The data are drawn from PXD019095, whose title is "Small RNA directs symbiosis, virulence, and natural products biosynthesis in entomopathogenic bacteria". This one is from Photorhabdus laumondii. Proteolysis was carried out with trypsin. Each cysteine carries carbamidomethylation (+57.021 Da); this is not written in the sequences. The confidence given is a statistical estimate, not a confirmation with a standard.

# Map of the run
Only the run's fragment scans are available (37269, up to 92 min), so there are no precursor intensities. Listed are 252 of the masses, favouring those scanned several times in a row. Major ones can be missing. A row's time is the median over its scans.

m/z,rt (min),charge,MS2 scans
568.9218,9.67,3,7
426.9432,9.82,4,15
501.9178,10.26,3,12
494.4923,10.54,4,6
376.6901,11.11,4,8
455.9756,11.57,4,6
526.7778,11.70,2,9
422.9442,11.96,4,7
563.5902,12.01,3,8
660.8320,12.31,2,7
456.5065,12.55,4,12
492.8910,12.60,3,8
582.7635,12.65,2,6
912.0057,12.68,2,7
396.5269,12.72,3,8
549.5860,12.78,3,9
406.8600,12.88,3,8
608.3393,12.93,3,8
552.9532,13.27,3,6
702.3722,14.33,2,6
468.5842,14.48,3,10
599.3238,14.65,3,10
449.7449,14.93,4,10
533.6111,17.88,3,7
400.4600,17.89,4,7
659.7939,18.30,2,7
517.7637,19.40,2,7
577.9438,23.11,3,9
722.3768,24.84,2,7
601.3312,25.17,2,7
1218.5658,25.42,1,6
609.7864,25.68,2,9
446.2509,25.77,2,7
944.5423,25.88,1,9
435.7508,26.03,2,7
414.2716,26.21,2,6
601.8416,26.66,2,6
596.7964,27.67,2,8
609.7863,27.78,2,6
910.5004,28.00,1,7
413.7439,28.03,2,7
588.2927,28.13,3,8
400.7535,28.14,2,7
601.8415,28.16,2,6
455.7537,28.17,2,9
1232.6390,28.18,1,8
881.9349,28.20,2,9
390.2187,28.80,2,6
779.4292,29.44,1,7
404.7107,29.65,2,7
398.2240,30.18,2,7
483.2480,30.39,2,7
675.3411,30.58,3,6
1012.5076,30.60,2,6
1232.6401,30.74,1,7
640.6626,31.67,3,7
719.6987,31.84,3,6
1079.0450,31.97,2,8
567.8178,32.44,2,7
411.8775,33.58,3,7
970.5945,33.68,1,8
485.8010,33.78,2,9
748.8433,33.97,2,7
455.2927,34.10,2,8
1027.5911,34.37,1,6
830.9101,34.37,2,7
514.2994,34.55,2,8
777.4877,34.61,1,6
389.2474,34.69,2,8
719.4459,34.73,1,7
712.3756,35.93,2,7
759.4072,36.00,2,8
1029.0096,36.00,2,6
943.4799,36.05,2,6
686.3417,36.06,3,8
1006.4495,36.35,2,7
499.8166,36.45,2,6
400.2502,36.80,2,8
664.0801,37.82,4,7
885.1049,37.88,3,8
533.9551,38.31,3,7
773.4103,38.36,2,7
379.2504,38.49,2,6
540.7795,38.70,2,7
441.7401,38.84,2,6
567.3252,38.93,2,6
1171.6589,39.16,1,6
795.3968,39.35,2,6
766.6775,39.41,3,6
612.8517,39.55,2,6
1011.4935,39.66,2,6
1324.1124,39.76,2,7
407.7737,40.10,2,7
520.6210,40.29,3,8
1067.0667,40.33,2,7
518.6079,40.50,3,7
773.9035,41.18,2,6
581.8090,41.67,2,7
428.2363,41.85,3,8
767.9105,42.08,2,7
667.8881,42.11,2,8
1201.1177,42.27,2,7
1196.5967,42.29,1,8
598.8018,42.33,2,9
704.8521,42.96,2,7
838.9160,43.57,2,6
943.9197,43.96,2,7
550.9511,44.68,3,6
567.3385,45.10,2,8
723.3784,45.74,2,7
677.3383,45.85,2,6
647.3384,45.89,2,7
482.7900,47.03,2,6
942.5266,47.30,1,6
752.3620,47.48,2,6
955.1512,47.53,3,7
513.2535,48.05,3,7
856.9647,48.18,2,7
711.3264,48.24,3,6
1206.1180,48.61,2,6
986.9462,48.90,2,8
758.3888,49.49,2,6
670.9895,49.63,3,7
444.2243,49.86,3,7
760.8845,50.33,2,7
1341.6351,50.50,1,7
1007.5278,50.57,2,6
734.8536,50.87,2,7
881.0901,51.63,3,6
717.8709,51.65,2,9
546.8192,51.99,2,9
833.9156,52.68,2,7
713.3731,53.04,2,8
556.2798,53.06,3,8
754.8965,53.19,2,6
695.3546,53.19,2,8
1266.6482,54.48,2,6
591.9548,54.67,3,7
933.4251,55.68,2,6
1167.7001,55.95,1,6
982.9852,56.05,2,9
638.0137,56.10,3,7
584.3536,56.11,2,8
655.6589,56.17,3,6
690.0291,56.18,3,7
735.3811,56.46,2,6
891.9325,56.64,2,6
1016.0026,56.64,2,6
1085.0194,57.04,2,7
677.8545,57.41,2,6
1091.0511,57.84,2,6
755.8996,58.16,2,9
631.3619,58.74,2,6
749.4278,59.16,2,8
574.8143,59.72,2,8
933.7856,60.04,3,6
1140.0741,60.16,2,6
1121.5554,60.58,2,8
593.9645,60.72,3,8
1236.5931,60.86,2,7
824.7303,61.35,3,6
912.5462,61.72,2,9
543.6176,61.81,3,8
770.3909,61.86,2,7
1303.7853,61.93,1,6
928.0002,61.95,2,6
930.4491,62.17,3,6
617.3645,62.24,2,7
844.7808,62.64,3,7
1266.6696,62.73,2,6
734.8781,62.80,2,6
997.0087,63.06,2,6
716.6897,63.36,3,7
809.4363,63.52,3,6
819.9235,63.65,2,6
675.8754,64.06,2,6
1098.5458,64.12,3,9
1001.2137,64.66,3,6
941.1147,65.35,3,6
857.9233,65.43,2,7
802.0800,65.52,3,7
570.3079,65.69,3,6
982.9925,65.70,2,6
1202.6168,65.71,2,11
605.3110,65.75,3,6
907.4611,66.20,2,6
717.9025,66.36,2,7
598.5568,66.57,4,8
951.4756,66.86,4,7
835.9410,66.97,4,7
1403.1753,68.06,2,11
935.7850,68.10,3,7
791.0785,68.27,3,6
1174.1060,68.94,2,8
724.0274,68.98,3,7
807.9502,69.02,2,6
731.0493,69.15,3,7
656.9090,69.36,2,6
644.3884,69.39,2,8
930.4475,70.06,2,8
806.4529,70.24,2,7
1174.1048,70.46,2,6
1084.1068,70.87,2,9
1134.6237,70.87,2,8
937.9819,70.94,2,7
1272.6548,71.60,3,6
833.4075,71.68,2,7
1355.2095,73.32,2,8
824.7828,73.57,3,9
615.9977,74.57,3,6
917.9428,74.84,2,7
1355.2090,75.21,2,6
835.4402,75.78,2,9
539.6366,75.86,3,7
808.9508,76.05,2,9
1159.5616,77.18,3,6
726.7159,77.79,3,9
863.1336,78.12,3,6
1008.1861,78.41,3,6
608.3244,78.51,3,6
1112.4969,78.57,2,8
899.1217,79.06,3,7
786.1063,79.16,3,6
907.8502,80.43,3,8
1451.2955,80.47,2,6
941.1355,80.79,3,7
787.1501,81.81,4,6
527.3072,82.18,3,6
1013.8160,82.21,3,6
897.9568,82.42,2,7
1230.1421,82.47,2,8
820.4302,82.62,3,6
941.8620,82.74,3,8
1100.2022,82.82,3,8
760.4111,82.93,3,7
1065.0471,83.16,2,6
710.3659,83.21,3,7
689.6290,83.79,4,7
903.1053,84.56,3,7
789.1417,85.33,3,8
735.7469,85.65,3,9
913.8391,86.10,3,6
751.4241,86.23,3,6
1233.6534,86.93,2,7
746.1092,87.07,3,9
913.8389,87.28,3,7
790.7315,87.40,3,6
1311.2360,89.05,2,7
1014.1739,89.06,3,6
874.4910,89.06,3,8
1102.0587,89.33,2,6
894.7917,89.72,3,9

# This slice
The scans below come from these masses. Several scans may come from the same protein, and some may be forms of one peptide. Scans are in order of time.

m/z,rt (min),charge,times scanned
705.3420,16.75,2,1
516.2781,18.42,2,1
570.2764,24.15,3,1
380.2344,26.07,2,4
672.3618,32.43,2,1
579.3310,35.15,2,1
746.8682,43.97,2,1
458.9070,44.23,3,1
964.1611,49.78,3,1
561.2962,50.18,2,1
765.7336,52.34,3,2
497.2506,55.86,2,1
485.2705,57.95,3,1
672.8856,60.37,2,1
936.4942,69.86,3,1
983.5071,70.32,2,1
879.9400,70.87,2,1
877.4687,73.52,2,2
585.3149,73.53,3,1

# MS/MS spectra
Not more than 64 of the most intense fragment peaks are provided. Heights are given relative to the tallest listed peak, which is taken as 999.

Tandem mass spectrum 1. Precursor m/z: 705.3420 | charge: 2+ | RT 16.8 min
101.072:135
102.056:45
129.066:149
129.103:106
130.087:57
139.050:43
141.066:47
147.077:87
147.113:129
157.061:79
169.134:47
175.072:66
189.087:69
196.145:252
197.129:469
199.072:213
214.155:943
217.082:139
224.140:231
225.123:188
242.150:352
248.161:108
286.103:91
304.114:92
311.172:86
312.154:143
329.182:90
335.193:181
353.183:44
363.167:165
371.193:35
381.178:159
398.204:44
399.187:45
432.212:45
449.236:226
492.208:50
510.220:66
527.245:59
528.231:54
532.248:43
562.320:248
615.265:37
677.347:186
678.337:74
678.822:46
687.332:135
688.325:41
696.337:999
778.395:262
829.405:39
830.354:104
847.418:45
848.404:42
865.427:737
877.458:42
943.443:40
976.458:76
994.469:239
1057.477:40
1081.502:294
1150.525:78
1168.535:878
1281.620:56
Best match: QLSSESTDLNSTK
Match probability: 99%
Source protein: Biopolymer transport protein ExbB (exbB, A0A6L9JJZ6)
Fragment matches: 101.072 [a1]; 102.056 [imm E]; 129.103 [y1-H2O]; 130.087 [y1-NH3]; 147.077 [int. SS-CO]; 147.113 [y1]; 157.061 [int. SS-H2O]; 175.072 [int. SS]; 189.087 [int. ST]; 199.072 [int. SE-H2O]; 214.155 [a2]; 217.082 [int. SE]; 224.140 [b2-H2O]; 225.123 [b2-NH3]; 242.150 [b2]; 248.161 [y2]; 286.103 [int. SSE-H2O]; 304.114 [int. SSE]; 311.172 [b3-H2O]; 312.154 [b3-NH3]; 329.182 [b3]; 335.193 [y3]; 398.204 [b4-H2O]; 399.187 [b4-NH3]; 432.212 [y4-NH3]; 449.236 [y4]; 527.245 [b5-H2O]; 528.231 [b5-NH3]; 532.248 [y10-H2O++]; 562.320 [y5]; 615.265 [b6-NH3]; 677.347 [y6]; 696.337 [precursor-H2O++]; 778.395 [y7]; 830.354 [b8-H2O]; 847.418 [y8-H2O]; 848.404 [y8-NH3]; 865.427 [y8]; 943.443 [b9-H2O]; 976.458 [y9-H2O]; 994.469 [y9]; 1057.477 [b10-H2O]; 1081.502 [y10]; 1150.525 [y11-H2O]; 1168.535 [y11]; 1281.620 [y12]

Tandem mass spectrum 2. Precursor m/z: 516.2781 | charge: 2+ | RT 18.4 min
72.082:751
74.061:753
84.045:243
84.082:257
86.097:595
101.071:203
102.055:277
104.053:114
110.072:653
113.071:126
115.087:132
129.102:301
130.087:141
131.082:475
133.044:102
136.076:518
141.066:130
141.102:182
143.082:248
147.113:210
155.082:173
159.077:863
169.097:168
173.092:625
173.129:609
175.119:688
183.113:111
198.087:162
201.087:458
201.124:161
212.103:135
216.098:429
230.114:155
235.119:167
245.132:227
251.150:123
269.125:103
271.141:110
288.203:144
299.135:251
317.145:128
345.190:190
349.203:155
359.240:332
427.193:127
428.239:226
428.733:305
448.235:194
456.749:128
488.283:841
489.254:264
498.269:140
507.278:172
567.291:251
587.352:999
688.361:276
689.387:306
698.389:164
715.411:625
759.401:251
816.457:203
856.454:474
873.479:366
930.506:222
Best match: TGGTQVEALR
Match probability: 99%
Source protein: IS4-like element ISPlu9 family transposase (GPY51_20865, A0A6L9JU60)
Fragment matches: 72.082 [imm V]; 74.061 [a1]; 84.045 [imm E-H2O]; 86.097 [imm L/I]; 101.071 [imm Q]; 102.055 [imm E]; 131.082 [a2]; 141.066 [b2-H2O]; 159.077 [b2]; 173.092 [int. EA-CO]; 175.119 [y1]; 198.087 [b3-H2O]; 201.087 [int. EA]; 212.103 [int. TQ-H2O]; 216.098 [b3]; 230.114 [int. TQ]; 288.203 [y2]; 299.135 [b4-H2O]; 317.145 [b4]; 349.203 [y6-H2O++]; 359.240 [y3]; 427.193 [b5-H2O]; 428.239 [y8-H2O++]; 428.733 [y8-NH3++]; 456.749 [y9-H2O++]; 488.283 [y4]; 507.278 [precursor-H2O++]; 587.352 [y5]; 698.389 [y6-NH3]; 715.411 [y6]; 816.457 [y7]; 856.454 [y8-NH3]; 873.479 [y8]; 930.506 [y9]

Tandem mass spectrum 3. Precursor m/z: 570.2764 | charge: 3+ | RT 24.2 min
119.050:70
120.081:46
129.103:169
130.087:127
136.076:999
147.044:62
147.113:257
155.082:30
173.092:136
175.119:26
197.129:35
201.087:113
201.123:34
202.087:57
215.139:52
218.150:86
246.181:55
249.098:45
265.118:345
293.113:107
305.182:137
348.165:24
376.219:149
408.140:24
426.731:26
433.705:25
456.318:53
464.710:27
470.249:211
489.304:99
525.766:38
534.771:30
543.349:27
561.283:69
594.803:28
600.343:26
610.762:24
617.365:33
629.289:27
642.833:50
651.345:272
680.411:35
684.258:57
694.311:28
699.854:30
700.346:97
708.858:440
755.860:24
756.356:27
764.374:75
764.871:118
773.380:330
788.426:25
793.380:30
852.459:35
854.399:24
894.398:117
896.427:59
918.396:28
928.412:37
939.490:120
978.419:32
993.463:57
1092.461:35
Best match: YEDLRDEGNQLASAK
Match probability: 99%
Source protein: Ligand-gated channel protein (GPY51_01620, A0A6L9JJ05)
Fragment matches: 129.103 [y1-H2O]; 130.087 [y1-NH3]; 136.076 [imm Y]; 147.113 [y1]; 201.123 [y2-NH3]; 218.150 [y2]; 265.118 [a2]; 293.113 [b2]; 305.182 [y3]; 376.219 [y4]; 408.140 [b3]; 489.304 [y5]; 594.803 [y11++]; 610.762 [b10++]; 617.365 [y6]; 642.833 [y12-NH3++]; 651.345 [y12++]; 694.311 [b12-NH3++]; 699.854 [y13-H2O++]; 700.346 [y13-NH3++]; 708.858 [y13++]; 764.374 [y14-H2O++]; 764.871 [y14-NH3++]; 773.380 [y14++]; 788.426 [y8]; 978.419 [b8]; 1092.461 [b9]

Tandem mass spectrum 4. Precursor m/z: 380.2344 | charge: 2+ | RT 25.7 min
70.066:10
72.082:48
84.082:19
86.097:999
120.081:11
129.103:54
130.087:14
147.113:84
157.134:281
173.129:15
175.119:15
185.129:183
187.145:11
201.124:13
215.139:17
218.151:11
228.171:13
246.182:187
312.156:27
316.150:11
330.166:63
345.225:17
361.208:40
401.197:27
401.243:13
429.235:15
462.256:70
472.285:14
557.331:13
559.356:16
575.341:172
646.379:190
Best match: LALTDVK
Match probability: 99%
Source protein: Biopolymer transport protein ExbB (exbB, A0A6L9JJZ6)
Fragment matches: 72.082 [imm V]; 84.082 [imm K-NH3]; 86.097 [imm L/I]; 129.103 [y1-H2O]; 130.087 [y1-NH3]; 147.113 [y1]; 157.134 [a2]; 185.129 [b2]; 187.145 [int. LT-CO]; 215.139 [int. LT]; 228.171 [y2-H2O]; 246.182 [y2]; 312.156 [int. LTD-H2O]; 316.150 [int. TDV]; 330.166 [int. LTD]; 361.208 [y3]; 429.235 [int. LTDV]; 462.256 [y4]; 557.331 [y5-H2O]; 575.341 [y5]; 646.379 [y6]

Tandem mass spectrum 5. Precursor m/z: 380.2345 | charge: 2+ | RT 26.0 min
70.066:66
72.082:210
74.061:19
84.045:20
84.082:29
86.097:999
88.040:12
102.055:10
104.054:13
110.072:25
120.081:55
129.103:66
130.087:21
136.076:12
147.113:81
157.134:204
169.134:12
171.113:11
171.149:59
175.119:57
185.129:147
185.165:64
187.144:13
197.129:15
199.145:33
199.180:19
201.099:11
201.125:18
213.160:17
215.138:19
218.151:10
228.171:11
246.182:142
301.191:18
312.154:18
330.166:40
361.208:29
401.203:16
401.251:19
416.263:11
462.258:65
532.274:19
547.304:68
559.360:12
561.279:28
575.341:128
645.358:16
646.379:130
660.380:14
Same precursor as scan 4 and at about the same time. Recurring here: that scan's b2, y1, y2, y3, y4, y5 and y6.
Best match: LALTDVK
Match probability: 99%
Source protein: Biopolymer transport protein ExbB (exbB, A0A6L9JJZ6)
Fragment matches: 72.082 [imm V]; 74.061 [imm T]; 84.082 [imm K-NH3]; 86.097 [imm L/I]; 88.040 [imm D]; 129.103 [y1-H2O]; 130.087 [y1-NH3]; 147.113 [y1]; 157.134 [a2]; 185.129 [b2]; 187.144 [int. LT-CO]; 197.129 [int. LT-H2O]; 215.138 [int. LT]; 228.171 [y2-H2O]; 246.182 [y2]; 312.154 [int. LTD-H2O]; 330.166 [int. LTD]; 361.208 [y3]; 401.203 [int. ALTD]; 462.258 [y4]; 575.341 [y5]; 646.379 [y6]

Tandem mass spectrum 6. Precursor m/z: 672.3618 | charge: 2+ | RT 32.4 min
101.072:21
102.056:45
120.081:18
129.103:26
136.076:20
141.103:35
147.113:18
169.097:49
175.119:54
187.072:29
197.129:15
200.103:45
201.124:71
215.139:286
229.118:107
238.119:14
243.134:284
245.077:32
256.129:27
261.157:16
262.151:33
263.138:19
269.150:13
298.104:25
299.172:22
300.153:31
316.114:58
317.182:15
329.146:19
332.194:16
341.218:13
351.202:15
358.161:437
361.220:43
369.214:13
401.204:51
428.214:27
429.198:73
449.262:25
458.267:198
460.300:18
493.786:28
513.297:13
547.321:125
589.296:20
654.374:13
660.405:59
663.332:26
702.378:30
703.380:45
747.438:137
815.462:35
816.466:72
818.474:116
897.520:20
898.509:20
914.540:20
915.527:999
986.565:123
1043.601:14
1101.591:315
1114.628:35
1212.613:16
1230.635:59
Best match: IEDAPASISVVSR
Match probability: 99%
Source protein: Ligand-gated channel protein (GPY51_01620, A0A6L9JJ05)
Fragment matches: 102.056 [imm E]; 141.103 [int. AP-CO]; 169.097 [int. AP]; 175.119 [y1]; 187.072 [int. DA]; 201.124 [int. SI]; 215.139 [a2]; 238.119 [int. PAS-H2O]; 243.134 [b2]; 245.077 [int. ED]; 256.129 [int. PAS]; 262.151 [y2]; 298.104 [int. EDA-H2O]; 316.114 [int. EDA]; 358.161 [b3]; 361.220 [y3]; 369.214 [int. PASI]; 401.204 [a4]; 429.198 [b4]; 449.262 [y9-H2O++]; 458.267 [y9++]; 493.786 [y10++]; 547.321 [y5]; 660.405 [y6]; 747.438 [y7]; 818.474 [y8]; 897.520 [y9-H2O]; 898.509 [y9-NH3]; 915.527 [y9]; 986.565 [y10]; 1101.591 [y11]; 1212.613 [y12-H2O]; 1230.635 [y12]
Likely interfering peptide: VEAQVIIEQANK/2 at m/z 671.37, with 147.113 [y1]; 229.118 [b2]; 261.157 [y2]; 300.153 [b3]; 332.194 [y3]; 428.214 [b4]; 589.296 [y5]; 702.378 [y6]; 815.462 [y7]; 914.540 [y8]

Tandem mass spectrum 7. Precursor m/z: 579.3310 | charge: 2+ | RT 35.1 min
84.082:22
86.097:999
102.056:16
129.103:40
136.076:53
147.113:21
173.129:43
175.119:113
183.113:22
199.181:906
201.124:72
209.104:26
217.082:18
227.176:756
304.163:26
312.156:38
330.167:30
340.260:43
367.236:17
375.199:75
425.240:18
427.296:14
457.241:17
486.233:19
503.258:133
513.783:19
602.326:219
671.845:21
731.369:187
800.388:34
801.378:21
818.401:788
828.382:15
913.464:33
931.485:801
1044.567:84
Best match: LLLSEVQAER
Match probability: 99%
Source protein: Biopolymer transport protein ExbB (exbB, A0A6L9JJZ6)
Fragment matches: 86.097 [imm L/I]; 102.056 [imm E]; 173.129 [int. LS-CO]; 175.119 [y1]; 183.113 [int. LS-H2O]; 199.181 [a2]; 201.124 [int. LS]; 217.082 [int. SE]; 227.176 [b2]; 304.163 [y2]; 312.156 [int. LSE-H2O]; 330.167 [int. LSE]; 340.260 [b3]; 375.199 [y3]; 427.296 [b4]; 457.241 [y8-H2O++]; 486.233 [y4-NH3]; 503.258 [y4]; 513.783 [y9-H2O++]; 602.326 [y5]; 731.369 [y6]; 800.388 [y7-H2O]; 801.378 [y7-NH3]; 818.401 [y7]; 931.485 [y8]; 1044.567 [y9]

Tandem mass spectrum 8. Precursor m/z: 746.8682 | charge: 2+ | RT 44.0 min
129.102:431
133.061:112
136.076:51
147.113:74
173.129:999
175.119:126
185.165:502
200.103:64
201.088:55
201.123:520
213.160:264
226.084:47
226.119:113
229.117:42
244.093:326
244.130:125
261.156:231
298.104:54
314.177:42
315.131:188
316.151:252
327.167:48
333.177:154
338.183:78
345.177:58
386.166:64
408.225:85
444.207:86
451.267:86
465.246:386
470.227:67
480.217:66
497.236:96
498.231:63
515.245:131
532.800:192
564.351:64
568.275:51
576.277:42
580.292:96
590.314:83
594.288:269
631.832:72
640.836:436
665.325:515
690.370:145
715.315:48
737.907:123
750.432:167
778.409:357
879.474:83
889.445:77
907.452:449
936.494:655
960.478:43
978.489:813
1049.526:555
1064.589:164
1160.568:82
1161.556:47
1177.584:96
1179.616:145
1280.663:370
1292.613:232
Best match: SLDQAAEIAEGFNK
Match probability: 99%
Source protein: Biopolymer transport protein ExbB (exbB, A0A6L9JJZ6)
Fragment matches: 129.102 [y1-H2O]; 147.113 [y1]; 173.129 [a2]; 200.103 [int. QA]; 201.088 [int. AE]; 201.123 [b2]; 229.117 [int. LD]; 244.093 [int. DQ]; 244.130 [y2-NH3]; 261.156 [y2]; 314.177 [int. AEI]; 315.131 [int. DQA]; 316.151 [b3]; 386.166 [int. DQAA]; 408.225 [y3]; 444.207 [b4]; 465.246 [y4]; 497.236 [b5-H2O]; 498.231 [b5-H2O isotope]; 515.245 [b5]; 568.275 [b6-H2O]; 576.277 [y5-H2O]; 580.292 [y11-H2O++]; 594.288 [y5]; 665.325 [y6]; 778.409 [y7]; 889.445 [y8-H2O]; 907.452 [y8]; 960.478 [y9-H2O]; 978.489 [y9]; 1049.526 [y10]; 1160.568 [y11-NH3]; 1161.556 [y11-NH3 isotope]; 1177.584 [y11]; 1292.613 [y12]
Likely interfering peptide: LVTDKGEWLLYR/2 at m/z 746.91, with 175.119 [y1]; 213.160 [b2]; 338.183 [y2]; 451.267 [y3]; 564.351 [y4]; 750.432 [y5]; 879.474 [y6]; 936.494 [y7]; 1064.589 [y8]; 1179.616 [y9]; 1280.663 [y10]

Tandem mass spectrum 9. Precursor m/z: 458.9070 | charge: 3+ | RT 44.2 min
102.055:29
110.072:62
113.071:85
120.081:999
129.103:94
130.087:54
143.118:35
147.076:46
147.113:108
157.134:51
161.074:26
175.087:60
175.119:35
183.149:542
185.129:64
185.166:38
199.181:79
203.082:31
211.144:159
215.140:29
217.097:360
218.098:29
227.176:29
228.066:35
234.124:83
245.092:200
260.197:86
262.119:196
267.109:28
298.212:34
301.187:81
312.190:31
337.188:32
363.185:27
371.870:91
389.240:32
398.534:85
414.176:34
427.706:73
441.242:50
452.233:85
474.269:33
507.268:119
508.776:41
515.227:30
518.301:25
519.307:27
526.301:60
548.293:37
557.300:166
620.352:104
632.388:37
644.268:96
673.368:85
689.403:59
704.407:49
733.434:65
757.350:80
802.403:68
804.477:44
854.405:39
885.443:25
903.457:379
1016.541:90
Best match: FNPITEFHEIK
Match probability: 99%
Source protein: Carboxyltransferase domain-containing protein (GPY51_15510, A0A6L9JTU0)
Fragment matches: 102.055 [imm E]; 110.072 [imm H]; 120.081 [imm F]; 129.103 [y1-H2O]; 130.087 [y1-NH3]; 147.113 [y1]; 183.149 [int. PI-CO]; 211.144 [int. PI]; 215.140 [int. IT]; 234.124 [a2]; 245.092 [b2-NH3]; 260.197 [y2]; 262.119 [b2]; 267.109 [int. HE]; 312.190 [int. PIT]; 337.188 [y5++]; 371.870 [y9+++]; 389.240 [y3]; 414.176 [int. EFH]; 441.242 [int. PITE]; 452.233 [y7++]; 508.776 [y8++]; 515.227 [int. TEFH]; 526.301 [y4]; 548.293 [y9-H2O++]; 557.300 [y9++]; 673.368 [y5]; 802.403 [y6]; 885.443 [y7-H2O]; 903.457 [y7]; 1016.541 [y8]

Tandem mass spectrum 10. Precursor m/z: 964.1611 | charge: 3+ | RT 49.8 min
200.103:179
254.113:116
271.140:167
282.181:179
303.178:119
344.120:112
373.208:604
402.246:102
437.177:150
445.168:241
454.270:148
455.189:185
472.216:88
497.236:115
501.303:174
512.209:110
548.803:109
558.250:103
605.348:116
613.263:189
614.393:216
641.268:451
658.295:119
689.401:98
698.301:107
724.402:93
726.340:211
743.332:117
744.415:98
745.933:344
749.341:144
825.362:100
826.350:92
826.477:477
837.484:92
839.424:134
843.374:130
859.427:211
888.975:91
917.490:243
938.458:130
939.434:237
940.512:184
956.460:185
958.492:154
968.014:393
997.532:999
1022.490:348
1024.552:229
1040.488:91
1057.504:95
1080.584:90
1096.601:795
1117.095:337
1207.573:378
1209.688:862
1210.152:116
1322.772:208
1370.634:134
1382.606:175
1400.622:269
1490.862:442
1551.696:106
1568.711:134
Best match: QAASNWGQITGGGGDPAIIVGNPDLKPEK
Match probability: 99%
Source protein: Ligand-gated channel protein (GPY51_01620, A0A6L9JJ05)
Fragment matches: 200.103 [b2]; 254.113 [b3-NH3]; 271.140 [b3]; 282.181 [int. PAI]; 373.208 [y3]; 454.270 [int. PDLK]; 455.189 [b5-NH3]; 472.216 [b5]; 501.303 [y4]; 548.803 [y10++]; 605.348 [y11++]; 614.393 [y5]; 641.268 [b6-NH3]; 658.295 [b6]; 745.933 [y14++]; 825.362 [b8-H2O]; 826.350 [b8-NH3]; 843.374 [b8]; 888.975 [y18++]; 917.490 [y19++]; 938.458 [b9-H2O]; 939.434 [b9-NH3]; 940.512 [y8]; 956.460 [b9]; 958.492 [precursor-NH3+++]; 968.014 [y20++]; 997.532 [y9]; 1024.552 [y21++]; 1040.488 [b10-NH3]; 1057.504 [b10]; 1096.601 [y10]; 1117.095 [y23++]; 1209.688 [y11]; 1322.772 [y12]; 1382.606 [b15-H2O]; 1400.622 [b15]; 1490.862 [y14]; 1551.696 [b17-NH3]; 1568.711 [b17]

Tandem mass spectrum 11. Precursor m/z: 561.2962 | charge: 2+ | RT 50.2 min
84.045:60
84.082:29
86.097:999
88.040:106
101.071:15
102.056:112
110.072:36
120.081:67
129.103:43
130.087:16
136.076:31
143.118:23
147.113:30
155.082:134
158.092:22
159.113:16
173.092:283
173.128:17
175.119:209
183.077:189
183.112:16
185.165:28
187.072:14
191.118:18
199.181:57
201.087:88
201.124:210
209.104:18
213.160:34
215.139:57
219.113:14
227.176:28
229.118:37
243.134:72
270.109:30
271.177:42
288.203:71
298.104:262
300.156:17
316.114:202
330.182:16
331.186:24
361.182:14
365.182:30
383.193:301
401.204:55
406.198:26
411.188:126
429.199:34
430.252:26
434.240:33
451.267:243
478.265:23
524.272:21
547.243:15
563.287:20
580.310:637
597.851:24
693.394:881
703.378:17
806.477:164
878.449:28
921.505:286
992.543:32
Best match: EADIIEYLR
Match probability: 99%
Source protein: IS4-like element ISPlu9 family transposase (GPY51_20865, A0A6L9JU60)
Fragment matches: 84.045 [imm E-H2O]; 86.097 [imm L/I]; 88.040 [imm D]; 102.056 [a1]; 136.076 [imm Y]; 158.092 [y1-NH3]; 173.092 [a2]; 175.119 [y1]; 183.077 [b2-H2O]; 187.072 [int. AD]; 199.181 [int. II-CO]; 201.087 [b2]; 201.124 [int. DI-CO]; 215.139 [int. IE-CO]; 227.176 [int. II]; 229.118 [int. DI]; 243.134 [int. IE]; 271.177 [y2-NH3]; 288.203 [y2]; 298.104 [b3-H2O]; 300.156 [int. ADI]; 316.114 [b3]; 401.204 [a4]; 406.198 [int. IEY]; 411.188 [b4-H2O]; 429.199 [b4]; 434.240 [y3-NH3]; 451.267 [y3]; 524.272 [b5-H2O]; 563.287 [y4-NH3]; 580.310 [y4]; 693.394 [y5]; 806.477 [y6]; 921.505 [y7]; 992.543 [y8]

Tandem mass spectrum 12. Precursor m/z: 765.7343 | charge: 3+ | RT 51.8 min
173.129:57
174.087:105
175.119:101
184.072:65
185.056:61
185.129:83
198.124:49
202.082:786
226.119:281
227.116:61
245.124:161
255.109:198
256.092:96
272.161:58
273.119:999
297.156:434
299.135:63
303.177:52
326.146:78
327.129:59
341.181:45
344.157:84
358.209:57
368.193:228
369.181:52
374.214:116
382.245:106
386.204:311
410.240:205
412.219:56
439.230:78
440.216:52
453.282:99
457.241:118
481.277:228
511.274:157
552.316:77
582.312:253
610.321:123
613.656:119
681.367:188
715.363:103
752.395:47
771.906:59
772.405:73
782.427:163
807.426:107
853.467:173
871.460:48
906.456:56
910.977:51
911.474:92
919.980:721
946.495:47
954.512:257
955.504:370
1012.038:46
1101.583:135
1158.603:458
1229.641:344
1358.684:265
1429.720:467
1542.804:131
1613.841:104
Best match: NSAIAPQAIAEAGFTATVAHAQR
Match probability: 99%
Source protein: IS4-like element ISPlu9 family transposase (GPY51_20865, A0A6L9JU60)
Fragment matches: 174.087 [a2]; 175.119 [y1]; 184.072 [b2-H2O]; 185.056 [b2-NH3]; 185.129 [int. AI]; 198.124 [int. PQ-CO]; 202.082 [b2]; 226.119 [int. PQ]; 245.124 [a3]; 255.109 [b3-H2O]; 256.092 [b3-NH3]; 272.161 [int. SAI]; 273.119 [b3]; 297.156 [int. APQ]; 303.177 [y2]; 358.209 [a4]; 368.193 [b4-H2O]; 369.181 [b4-NH3]; 374.214 [y3]; 386.204 [b4]; 410.240 [int. IAPQ]; 439.230 [b5-H2O]; 440.216 [b5-NH3]; 457.241 [b5]; 481.277 [int. PQAIA]; 511.274 [y4]; 582.312 [y5]; 610.321 [int. PQAIAE]; 715.363 [y14++]; 771.906 [y15++]; 772.405 [y15++ isotope]; 782.427 [y7]; 807.426 [y16++]; 853.467 [y8]; 871.460 [y17++]; 910.977 [y18-H2O++]; 911.474 [y18-NH3++]; 919.980 [y18++]; 946.495 [y19-H2O++]; 954.512 [y9]; 955.504 [y19++]; 1012.038 [y20++]; 1101.583 [y10]; 1158.603 [y11]; 1229.641 [y12]; 1358.684 [y13]; 1429.720 [y14]; 1542.804 [y15]; 1613.841 [y16]

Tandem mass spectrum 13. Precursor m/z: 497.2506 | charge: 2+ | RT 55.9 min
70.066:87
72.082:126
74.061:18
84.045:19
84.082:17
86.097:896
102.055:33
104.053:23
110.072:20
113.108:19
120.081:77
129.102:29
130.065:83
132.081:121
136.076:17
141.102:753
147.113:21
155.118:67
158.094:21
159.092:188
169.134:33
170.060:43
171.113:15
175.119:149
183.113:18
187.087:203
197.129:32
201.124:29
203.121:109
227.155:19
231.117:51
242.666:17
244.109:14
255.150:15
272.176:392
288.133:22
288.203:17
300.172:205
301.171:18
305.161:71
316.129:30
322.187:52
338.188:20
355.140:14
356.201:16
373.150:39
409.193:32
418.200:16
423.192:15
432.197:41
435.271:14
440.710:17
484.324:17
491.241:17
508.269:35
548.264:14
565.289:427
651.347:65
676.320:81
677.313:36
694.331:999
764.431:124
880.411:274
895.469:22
Best match: LWEGWFR
Match probability: 99%
Source protein: IS4-like element ISPlu9 family transposase (GPY51_20865, A0A6L9JU60)
Fragment matches: 84.045 [imm E-H2O]; 86.097 [imm L/I]; 102.055 [imm E]; 120.081 [imm F]; 158.094 [y1-NH3]; 159.092 [imm W]; 175.119 [y1]; 244.109 [int. GW]; 272.176 [a2]; 288.133 [int. WE-CO]; 300.172 [b2]; 301.171 [b2 isotope]; 305.161 [y2-NH3]; 316.129 [int. WE]; 322.187 [y2]; 355.140 [int. WEG-H2O]; 373.150 [int. WEG]; 432.197 [y6-NH3++]; 440.710 [y6++]; 491.241 [y3-NH3]; 508.269 [y3]; 548.264 [y4-NH3]; 565.289 [y4]; 676.320 [y5-H2O]; 677.313 [y5-H2O isotope]; 694.331 [y5]; 880.411 [y6]
Likely interfering peptide: VMLSELFR/2 at m/z 497.77, with 231.117 [b2]; 435.271 [y3]; 651.347 [y5]; 764.431 [y6]; 895.469 [y7]

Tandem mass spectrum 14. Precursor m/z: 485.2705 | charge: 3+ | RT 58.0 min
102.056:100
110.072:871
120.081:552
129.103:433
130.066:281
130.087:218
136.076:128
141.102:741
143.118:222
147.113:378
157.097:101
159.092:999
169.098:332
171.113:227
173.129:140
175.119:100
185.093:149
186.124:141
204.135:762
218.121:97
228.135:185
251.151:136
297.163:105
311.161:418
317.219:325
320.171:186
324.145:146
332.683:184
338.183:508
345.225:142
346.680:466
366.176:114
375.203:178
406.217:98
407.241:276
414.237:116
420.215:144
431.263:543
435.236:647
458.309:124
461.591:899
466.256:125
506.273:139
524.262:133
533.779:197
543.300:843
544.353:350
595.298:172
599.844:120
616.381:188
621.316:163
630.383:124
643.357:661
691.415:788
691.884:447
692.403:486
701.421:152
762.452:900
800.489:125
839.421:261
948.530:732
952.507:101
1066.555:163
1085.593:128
Best match: APSLHWAFINLGK
Match probability: 99%
Source protein: IS4-like element ISPlu9 family transposase (GPY51_20865, A0A6L9JU60)
Fragment matches: 110.072 [imm H]; 120.081 [imm F]; 129.103 [y1-H2O]; 130.087 [y1-NH3]; 141.102 [a2]; 143.118 [int. LG-CO]; 147.113 [y1]; 157.097 [int. PS-CO]; 159.092 [imm W]; 169.098 [b2]; 171.113 [int. LG]; 185.093 [int. PS]; 186.124 [y2-H2O]; 204.135 [y2]; 228.135 [a3]; 251.151 [int. LH]; 317.219 [y3]; 320.171 [int. SLH-H2O]; 324.145 [int. HW]; 338.183 [int. SLH]; 346.680 [b6++]; 375.203 [int. FIN]; 414.237 [y4-NH3]; 431.263 [y4]; 435.236 [int. PSLH]; 461.591 [y12+++]; 466.256 [y8-NH3++]; 506.273 [b5]; 524.262 [int. SLHW]; 543.300 [y9++]; 599.844 [y10++]; 621.316 [int. PSLHW]; 643.357 [y11++]; 691.415 [y6]; 691.884 [y12++]; 762.452 [y7]; 948.530 [y8]; 1085.593 [y9]

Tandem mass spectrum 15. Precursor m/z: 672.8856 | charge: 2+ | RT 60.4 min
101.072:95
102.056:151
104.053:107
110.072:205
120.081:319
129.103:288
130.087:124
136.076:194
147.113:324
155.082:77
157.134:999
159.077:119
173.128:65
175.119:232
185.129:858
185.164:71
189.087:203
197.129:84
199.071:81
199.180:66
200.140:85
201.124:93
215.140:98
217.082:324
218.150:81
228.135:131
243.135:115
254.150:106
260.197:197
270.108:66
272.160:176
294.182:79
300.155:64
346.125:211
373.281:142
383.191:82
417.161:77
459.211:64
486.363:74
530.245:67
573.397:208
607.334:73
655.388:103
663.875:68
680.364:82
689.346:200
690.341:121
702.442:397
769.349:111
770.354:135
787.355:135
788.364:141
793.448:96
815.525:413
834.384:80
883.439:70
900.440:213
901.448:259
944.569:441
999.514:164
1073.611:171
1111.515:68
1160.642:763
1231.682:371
Best match: IASEEIESLLLK
Match probability: 99%
Source protein: (2,3-dihydroxybenzoyl)adenylate synthase (GPY51_01010, A0A6L9JEZ2)
Fragment matches: 102.056 [imm E]; 129.103 [y1-H2O]; 130.087 [y1-NH3]; 147.113 [y1]; 157.134 [a2]; 159.077 [int. AS]; 173.128 [int. SL-CO]; 185.129 [b2]; 189.087 [int. SE-CO]; 199.071 [int. SE-H2O]; 201.124 [int. SL]; 215.140 [int. EI-CO]; 217.082 [int. SE]; 243.135 [int. EI]; 254.150 [b3-H2O]; 260.197 [y2]; 272.160 [b3]; 346.125 [int. SEE]; 373.281 [y3]; 383.191 [b4-H2O]; 417.161 [int. ASEE]; 459.211 [int. SEEI]; 486.363 [y4]; 530.245 [b5]; 573.397 [y5]; 607.334 [y11-H2O++]; 663.875 [precursor-H2O++]; 702.442 [y6]; 815.525 [y7]; 944.569 [y8]; 1073.611 [y9]; 1160.642 [y10]; 1231.682 [y11]

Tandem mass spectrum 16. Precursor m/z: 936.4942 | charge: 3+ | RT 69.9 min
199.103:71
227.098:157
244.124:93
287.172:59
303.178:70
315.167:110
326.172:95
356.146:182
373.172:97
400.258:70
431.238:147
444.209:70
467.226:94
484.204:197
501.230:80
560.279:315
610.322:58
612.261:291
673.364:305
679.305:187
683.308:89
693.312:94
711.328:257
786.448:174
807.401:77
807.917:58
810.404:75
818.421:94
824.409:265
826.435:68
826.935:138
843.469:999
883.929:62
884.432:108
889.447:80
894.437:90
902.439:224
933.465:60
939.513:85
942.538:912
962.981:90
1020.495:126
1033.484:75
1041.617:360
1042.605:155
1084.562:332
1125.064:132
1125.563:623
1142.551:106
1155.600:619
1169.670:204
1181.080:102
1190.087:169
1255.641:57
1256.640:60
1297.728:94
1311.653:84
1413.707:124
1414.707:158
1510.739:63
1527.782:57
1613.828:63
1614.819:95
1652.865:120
Best match: GMQAHSVLLFAPEEQQVVGLIEQQR
Match probability: 99%
Source protein: IS4-like element ISPlu9 family transposase (GPY51_20865, A0A6L9JU60)
Fragment matches: 303.178 [y2]; 356.146 [int. PEE]; 431.238 [y3]; 484.204 [int. PEEQ]; 560.279 [y4]; 612.261 [b6]; 673.364 [y5]; 693.312 [b7-H2O]; 711.328 [b7]; 786.448 [y6]; 818.421 [y14-NH3++]; 824.409 [b8]; 826.935 [y14++]; 843.469 [y7]; 883.929 [b16++]; 884.432 [b16++ isotope]; 933.465 [b17++]; 942.538 [y8]; 1041.617 [y9]; 1042.605 [y9 isotope]; 1084.562 [b10]; 1155.600 [b11]; 1169.670 [y10]; 1297.728 [y11]; 1510.739 [b14]; 1652.865 [y14]

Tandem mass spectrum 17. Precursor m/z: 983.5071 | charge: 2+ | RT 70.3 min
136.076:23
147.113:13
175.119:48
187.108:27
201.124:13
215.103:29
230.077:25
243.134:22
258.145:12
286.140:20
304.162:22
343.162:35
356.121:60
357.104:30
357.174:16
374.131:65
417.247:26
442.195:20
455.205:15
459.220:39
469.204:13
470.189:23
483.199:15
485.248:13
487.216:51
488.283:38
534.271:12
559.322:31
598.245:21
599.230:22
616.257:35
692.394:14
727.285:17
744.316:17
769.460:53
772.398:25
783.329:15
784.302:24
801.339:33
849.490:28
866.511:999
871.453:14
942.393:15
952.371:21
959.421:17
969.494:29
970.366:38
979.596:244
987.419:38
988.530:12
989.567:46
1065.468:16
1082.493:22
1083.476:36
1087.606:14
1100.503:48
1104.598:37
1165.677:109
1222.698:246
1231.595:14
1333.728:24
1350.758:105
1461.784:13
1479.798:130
Best match: DNSGIEQGWLPPLAAIER
Match probability: 99%
Source protein: Ligand-gated channel protein (GPY51_01620, A0A6L9JJ05)
Fragment matches: 175.119 [y1]; 230.077 [b2]; 243.134 [int. IE]; 258.145 [int. SGI]; 304.162 [y2]; 356.121 [b4-H2O]; 357.104 [b4-NH3]; 374.131 [b4]; 417.247 [y3]; 459.220 [a5]; 469.204 [b5-H2O]; 470.189 [b5-NH3]; 485.248 [int. QGWL]; 487.216 [b5]; 488.283 [y4]; 559.322 [y5]; 598.245 [b6-H2O]; 599.230 [b6-NH3]; 616.257 [b6]; 727.285 [b7-NH3]; 744.316 [b7]; 769.460 [y7]; 783.329 [b8-H2O]; 801.339 [b8]; 849.490 [y8-NH3]; 866.511 [y8]; 959.421 [a9]; 979.596 [y9]; 987.419 [b9]; 1082.493 [b10-H2O]; 1083.476 [b10-NH3]; 1100.503 [b10]; 1165.677 [y10]; 1222.698 [y11]; 1333.728 [y12-NH3]; 1350.758 [y12]; 1461.784 [y13-H2O]; 1479.798 [y13]

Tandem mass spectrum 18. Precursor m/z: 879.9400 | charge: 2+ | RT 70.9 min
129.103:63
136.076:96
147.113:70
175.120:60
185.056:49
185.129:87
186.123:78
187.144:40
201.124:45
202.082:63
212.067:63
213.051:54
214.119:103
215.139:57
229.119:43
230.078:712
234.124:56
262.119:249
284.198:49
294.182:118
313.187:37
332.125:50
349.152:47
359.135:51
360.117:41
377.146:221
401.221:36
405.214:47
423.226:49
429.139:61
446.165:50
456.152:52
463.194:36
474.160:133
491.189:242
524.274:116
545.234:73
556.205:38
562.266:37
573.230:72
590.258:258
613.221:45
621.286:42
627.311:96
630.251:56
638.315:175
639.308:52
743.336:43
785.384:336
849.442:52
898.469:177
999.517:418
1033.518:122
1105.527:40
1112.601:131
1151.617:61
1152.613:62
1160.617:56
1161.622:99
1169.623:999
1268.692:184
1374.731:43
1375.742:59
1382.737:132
Best match: DNFNVGLTIFNTEFK
Match probability: 99%
Source protein: Ligand-gated channel protein (GPY51_01620, A0A6L9JJ05)
Fragment matches: 129.103 [y1-H2O]; 147.113 [y1]; 186.123 [int. NV-CO]; 187.144 [int. LT-CO]; 202.082 [a2]; 212.067 [b2-H2O]; 213.051 [b2-NH3]; 214.119 [int. NV]; 215.139 [int. LT]; 230.078 [b2]; 234.124 [int. NF-CO]; 262.119 [int. NF]; 294.182 [y2]; 349.152 [a3]; 359.135 [b3-H2O]; 360.117 [b3-NH3]; 377.146 [b3]; 405.214 [y3-H2O]; 423.226 [y3]; 463.194 [a4]; 474.160 [b4-NH3]; 491.189 [b4]; 524.274 [y4]; 562.266 [a5]; 573.230 [b5-NH3]; 590.258 [b5]; 621.286 [y5-NH3]; 630.251 [b6-NH3]; 638.315 [y5]; 639.308 [y5 isotope]; 743.336 [b7-NH3]; 785.384 [y6]; 898.469 [y7]; 999.517 [y8]; 1112.601 [y9]; 1151.617 [y10-H2O]; 1152.613 [y10-H2O isotope]; 1169.623 [y10]; 1268.692 [y11]; 1382.737 [y12]

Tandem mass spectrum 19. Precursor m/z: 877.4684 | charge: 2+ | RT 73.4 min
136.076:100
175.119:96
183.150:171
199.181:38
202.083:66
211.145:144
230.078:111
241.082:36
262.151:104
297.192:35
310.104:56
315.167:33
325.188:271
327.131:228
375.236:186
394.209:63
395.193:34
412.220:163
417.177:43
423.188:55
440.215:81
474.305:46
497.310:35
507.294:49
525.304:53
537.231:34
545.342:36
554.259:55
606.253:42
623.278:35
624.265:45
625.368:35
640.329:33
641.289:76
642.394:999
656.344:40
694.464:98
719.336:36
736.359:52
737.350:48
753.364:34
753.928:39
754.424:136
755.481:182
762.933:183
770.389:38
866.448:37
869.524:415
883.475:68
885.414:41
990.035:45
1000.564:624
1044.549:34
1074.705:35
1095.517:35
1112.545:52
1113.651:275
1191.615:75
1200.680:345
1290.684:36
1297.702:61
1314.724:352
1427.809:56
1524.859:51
Best match: NDPLNSLMNIPAVLSR
Match probability: 99%
Source protein: NADH-quinone oxidoreductase subunit L (nuoL, A0A6L9JNY6)
Fragment matches: 175.119 [y1]; 183.150 [int. PL-CO]; 202.083 [a2]; 211.145 [int. PL]; 230.078 [b2]; 262.151 [y2]; 310.104 [b3-NH3]; 315.167 [int. LNS]; 325.188 [int. PLN]; 327.131 [b3]; 375.236 [y3]; 412.220 [a4]; 423.188 [b4-NH3]; 440.215 [b4]; 474.305 [y4]; 525.304 [int. PLNSL]; 537.231 [b5-NH3]; 545.342 [y5]; 554.259 [b5]; 623.278 [b6-H2O]; 624.265 [b6-NH3]; 625.368 [y6-NH3]; 641.289 [b6]; 642.394 [y6]; 656.344 [int. PLNSLM]; 736.359 [b7-H2O]; 737.350 [b7-NH3]; 753.928 [y14-H2O++]; 754.424 [y14-NH3++]; 755.481 [y7]; 762.933 [y14++]; 869.524 [y8]; 885.414 [b8]; 1000.564 [y9]; 1095.517 [b10-NH3]; 1112.545 [b10]; 1113.651 [y10]; 1200.680 [y11]; 1297.702 [y12-NH3]; 1314.724 [y12]; 1427.809 [y13]; 1524.859 [y14]

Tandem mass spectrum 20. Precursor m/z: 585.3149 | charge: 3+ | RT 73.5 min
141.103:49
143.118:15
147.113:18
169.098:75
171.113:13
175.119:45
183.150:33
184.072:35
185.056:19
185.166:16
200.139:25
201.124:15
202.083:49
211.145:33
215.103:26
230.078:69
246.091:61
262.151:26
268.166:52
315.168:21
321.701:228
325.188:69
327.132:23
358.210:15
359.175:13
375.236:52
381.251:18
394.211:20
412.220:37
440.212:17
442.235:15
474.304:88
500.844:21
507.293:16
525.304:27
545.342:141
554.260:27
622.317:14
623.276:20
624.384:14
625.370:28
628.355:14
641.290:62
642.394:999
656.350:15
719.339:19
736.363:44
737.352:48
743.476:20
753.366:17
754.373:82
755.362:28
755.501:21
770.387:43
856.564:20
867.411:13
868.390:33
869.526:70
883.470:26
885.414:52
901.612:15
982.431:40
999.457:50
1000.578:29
The same neutral mass as scan 19, in a different charge state and at about the same time. The peaks in common include that scan's b8, y1, y2, y3, y4, y5, y6 and y8.
Best match: NDPLNSLMNIPAVLSR
Match probability: 99%
Source protein: NADH-quinone oxidoreductase subunit L (nuoL, A0A6L9JNY6)
Fragment matches: 141.103 [int. PA-CO]; 143.118 [int. AV-CO]; 169.098 [int. PA]; 171.113 [int. AV]; 175.119 [y1]; 183.150 [int. PL-CO]; 201.124 [int. SL]; 202.083 [a2]; 211.145 [int. PL]; 230.078 [b2]; 246.091 [int. MN]; 262.151 [y2]; 268.166 [int. PAV]; 315.168 [int. LNS]; 321.701 [y6++]; 325.188 [int. PLN]; 327.132 [b3]; 358.210 [y3-NH3]; 359.175 [int. LMN]; 375.236 [y3]; 381.251 [int. IPAV]; 412.220 [a4]; 440.212 [b4]; 474.304 [y4]; 525.304 [int. PLNSL]; 545.342 [y5]; 554.260 [b5]; 623.276 [b6-H2O]; 624.384 [y6-H2O]; 625.370 [y6-NH3]; 641.290 [b6]; 642.394 [y6]; 656.350 [int. PLNSLM]; 736.363 [b7-H2O]; 737.352 [b7-NH3]; 754.373 [b7]; 867.411 [b8-H2O]; 868.390 [b8-NH3]; 869.526 [y8]; 885.414 [b8]; 982.431 [b9-NH3]; 999.457 [b9]

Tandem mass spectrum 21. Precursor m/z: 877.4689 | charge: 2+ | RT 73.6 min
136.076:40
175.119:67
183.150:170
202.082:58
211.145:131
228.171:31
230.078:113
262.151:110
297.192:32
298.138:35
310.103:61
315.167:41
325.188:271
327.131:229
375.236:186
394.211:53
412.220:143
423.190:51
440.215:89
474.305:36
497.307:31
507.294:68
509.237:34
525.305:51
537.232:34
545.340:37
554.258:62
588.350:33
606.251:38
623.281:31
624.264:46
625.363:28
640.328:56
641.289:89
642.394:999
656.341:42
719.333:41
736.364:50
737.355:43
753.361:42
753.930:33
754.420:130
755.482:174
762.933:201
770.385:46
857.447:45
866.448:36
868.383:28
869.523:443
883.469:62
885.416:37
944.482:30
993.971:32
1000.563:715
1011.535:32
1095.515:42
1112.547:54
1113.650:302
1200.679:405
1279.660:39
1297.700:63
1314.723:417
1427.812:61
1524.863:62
Same neutral mass as scan 20, at another charge and at about the same time. The peaks in common include scan 20's b8, y1, y2, y3, y4, y5, y6 and y8.
Best match: NDPLNSLMNIPAVLSR
Match probability: 99%
Source protein: NADH-quinone oxidoreductase subunit L (nuoL, A0A6L9JNY6)
Fragment matches: 175.119 [y1]; 183.150 [int. PL-CO]; 202.082 [a2]; 211.145 [int. PL]; 230.078 [b2]; 262.151 [y2]; 310.103 [b3-NH3]; 315.167 [int. LNS]; 325.188 [int. PLN]; 327.131 [b3]; 375.236 [y3]; 412.220 [a4]; 423.190 [b4-NH3]; 440.215 [b4]; 474.305 [y4]; 525.305 [int. PLNSL]; 537.232 [b5-NH3]; 545.340 [y5]; 554.258 [b5]; 623.281 [b6-H2O]; 624.264 [b6-NH3]; 625.363 [y6-NH3]; 641.289 [b6]; 642.394 [y6]; 656.341 [int. PLNSLM]; 736.364 [b7-H2O]; 737.355 [b7-NH3]; 753.930 [y14-H2O++]; 754.420 [y14-NH3++]; 755.482 [y7]; 762.933 [y14++]; 868.383 [b8-NH3]; 869.523 [y8]; 885.416 [b8]; 1000.563 [y9]; 1095.515 [b10-NH3]; 1112.547 [b10]; 1113.650 [y10]; 1200.679 [y11]; 1297.700 [y12-NH3]; 1314.723 [y12]; 1427.812 [y13]; 1524.863 [y14]

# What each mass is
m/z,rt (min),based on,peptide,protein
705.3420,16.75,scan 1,QLSSESTDLNSTK,exbB
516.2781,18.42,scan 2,TGGTQVEALR,IS4-like element ISPlu9 family transposase (A0A6L9JU60)
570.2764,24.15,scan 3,YEDLRDEGNQLASAK,Ligand-gated channel protein (A0A6L9JJ05)
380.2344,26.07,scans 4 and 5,LALTDVK,exbB
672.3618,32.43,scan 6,IEDAPASISVVSR,Ligand-gated channel protein (A0A6L9JJ05)
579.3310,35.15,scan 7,LLLSEVQAER,exbB
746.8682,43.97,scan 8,SLDQAAEIAEGFNK,exbB
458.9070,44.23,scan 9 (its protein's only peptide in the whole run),FNPITEFHEIK,Carboxyltransferase domain-containing protein (A0A6L9JTU0) (rests on one peptide)
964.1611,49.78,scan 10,QAASNWGQITGGGGDPAIIVGNPDLKPEK,Ligand-gated channel protein (A0A6L9JJ05)
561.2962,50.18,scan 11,EADIIEYLR,IS4-like element ISPlu9 family transposase (A0A6L9JU60)
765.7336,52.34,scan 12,NSAIAPQAIAEAGFTATVAHAQR,IS4-like element ISPlu9 family transposase (A0A6L9JU60)
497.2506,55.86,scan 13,LWEGWFR,IS4-like element ISPlu9 family transposase (A0A6L9JU60)
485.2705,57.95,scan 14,APSLHWAFINLGK,IS4-like element ISPlu9 family transposase (A0A6L9JU60)
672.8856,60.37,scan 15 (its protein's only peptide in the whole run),IASEEIESLLLK,"(2,3-dihydroxybenzoyl)adenylate synthase (A0A6L9JEZ2) (rests on one peptide)"
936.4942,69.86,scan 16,GMQAHSVLLFAPEEQQVVGLIEQQR,IS4-like element ISPlu9 family transposase (A0A6L9JU60)
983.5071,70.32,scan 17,DNSGIEQGWLPPLAAIER,Ligand-gated channel protein (A0A6L9JJ05)
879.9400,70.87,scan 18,DNFNVGLTIFNTEFK,Ligand-gated channel protein (A0A6L9JJ05)
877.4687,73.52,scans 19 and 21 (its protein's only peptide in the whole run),NDPLNSLMNIPAVLSR,nuoL (rests on one peptide)
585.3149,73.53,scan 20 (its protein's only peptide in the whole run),NDPLNSLMNIPAVLSR,nuoL (rests on one peptide)

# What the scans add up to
- Scans 1, 4, 5, 7 and 8: 4 peptides of Biopolymer transport protein ExbB (exbB, A0A6L9JJZ6). These scans cover residues 151-171 and 177-199 of its 323 residues.
- Scans 2, 11, 12, 13, 14 and 16: 6 peptides of IS4-like element ISPlu9 family transposase (GPY51_20865, A0A6L9JU60). These scans cover residues 62-84, 119-143, 195-203, 333-342, 406-418 and 436-442 of its 460 residues.
- Scans 3, 6, 10, 17 and 18: 5 peptides of Ligand-gated channel protein (GPY51_01620, A0A6L9JJ05). These scans cover residues 44-56, 117-134, 338-352, 425-453 and 467-481 of its 659 residues.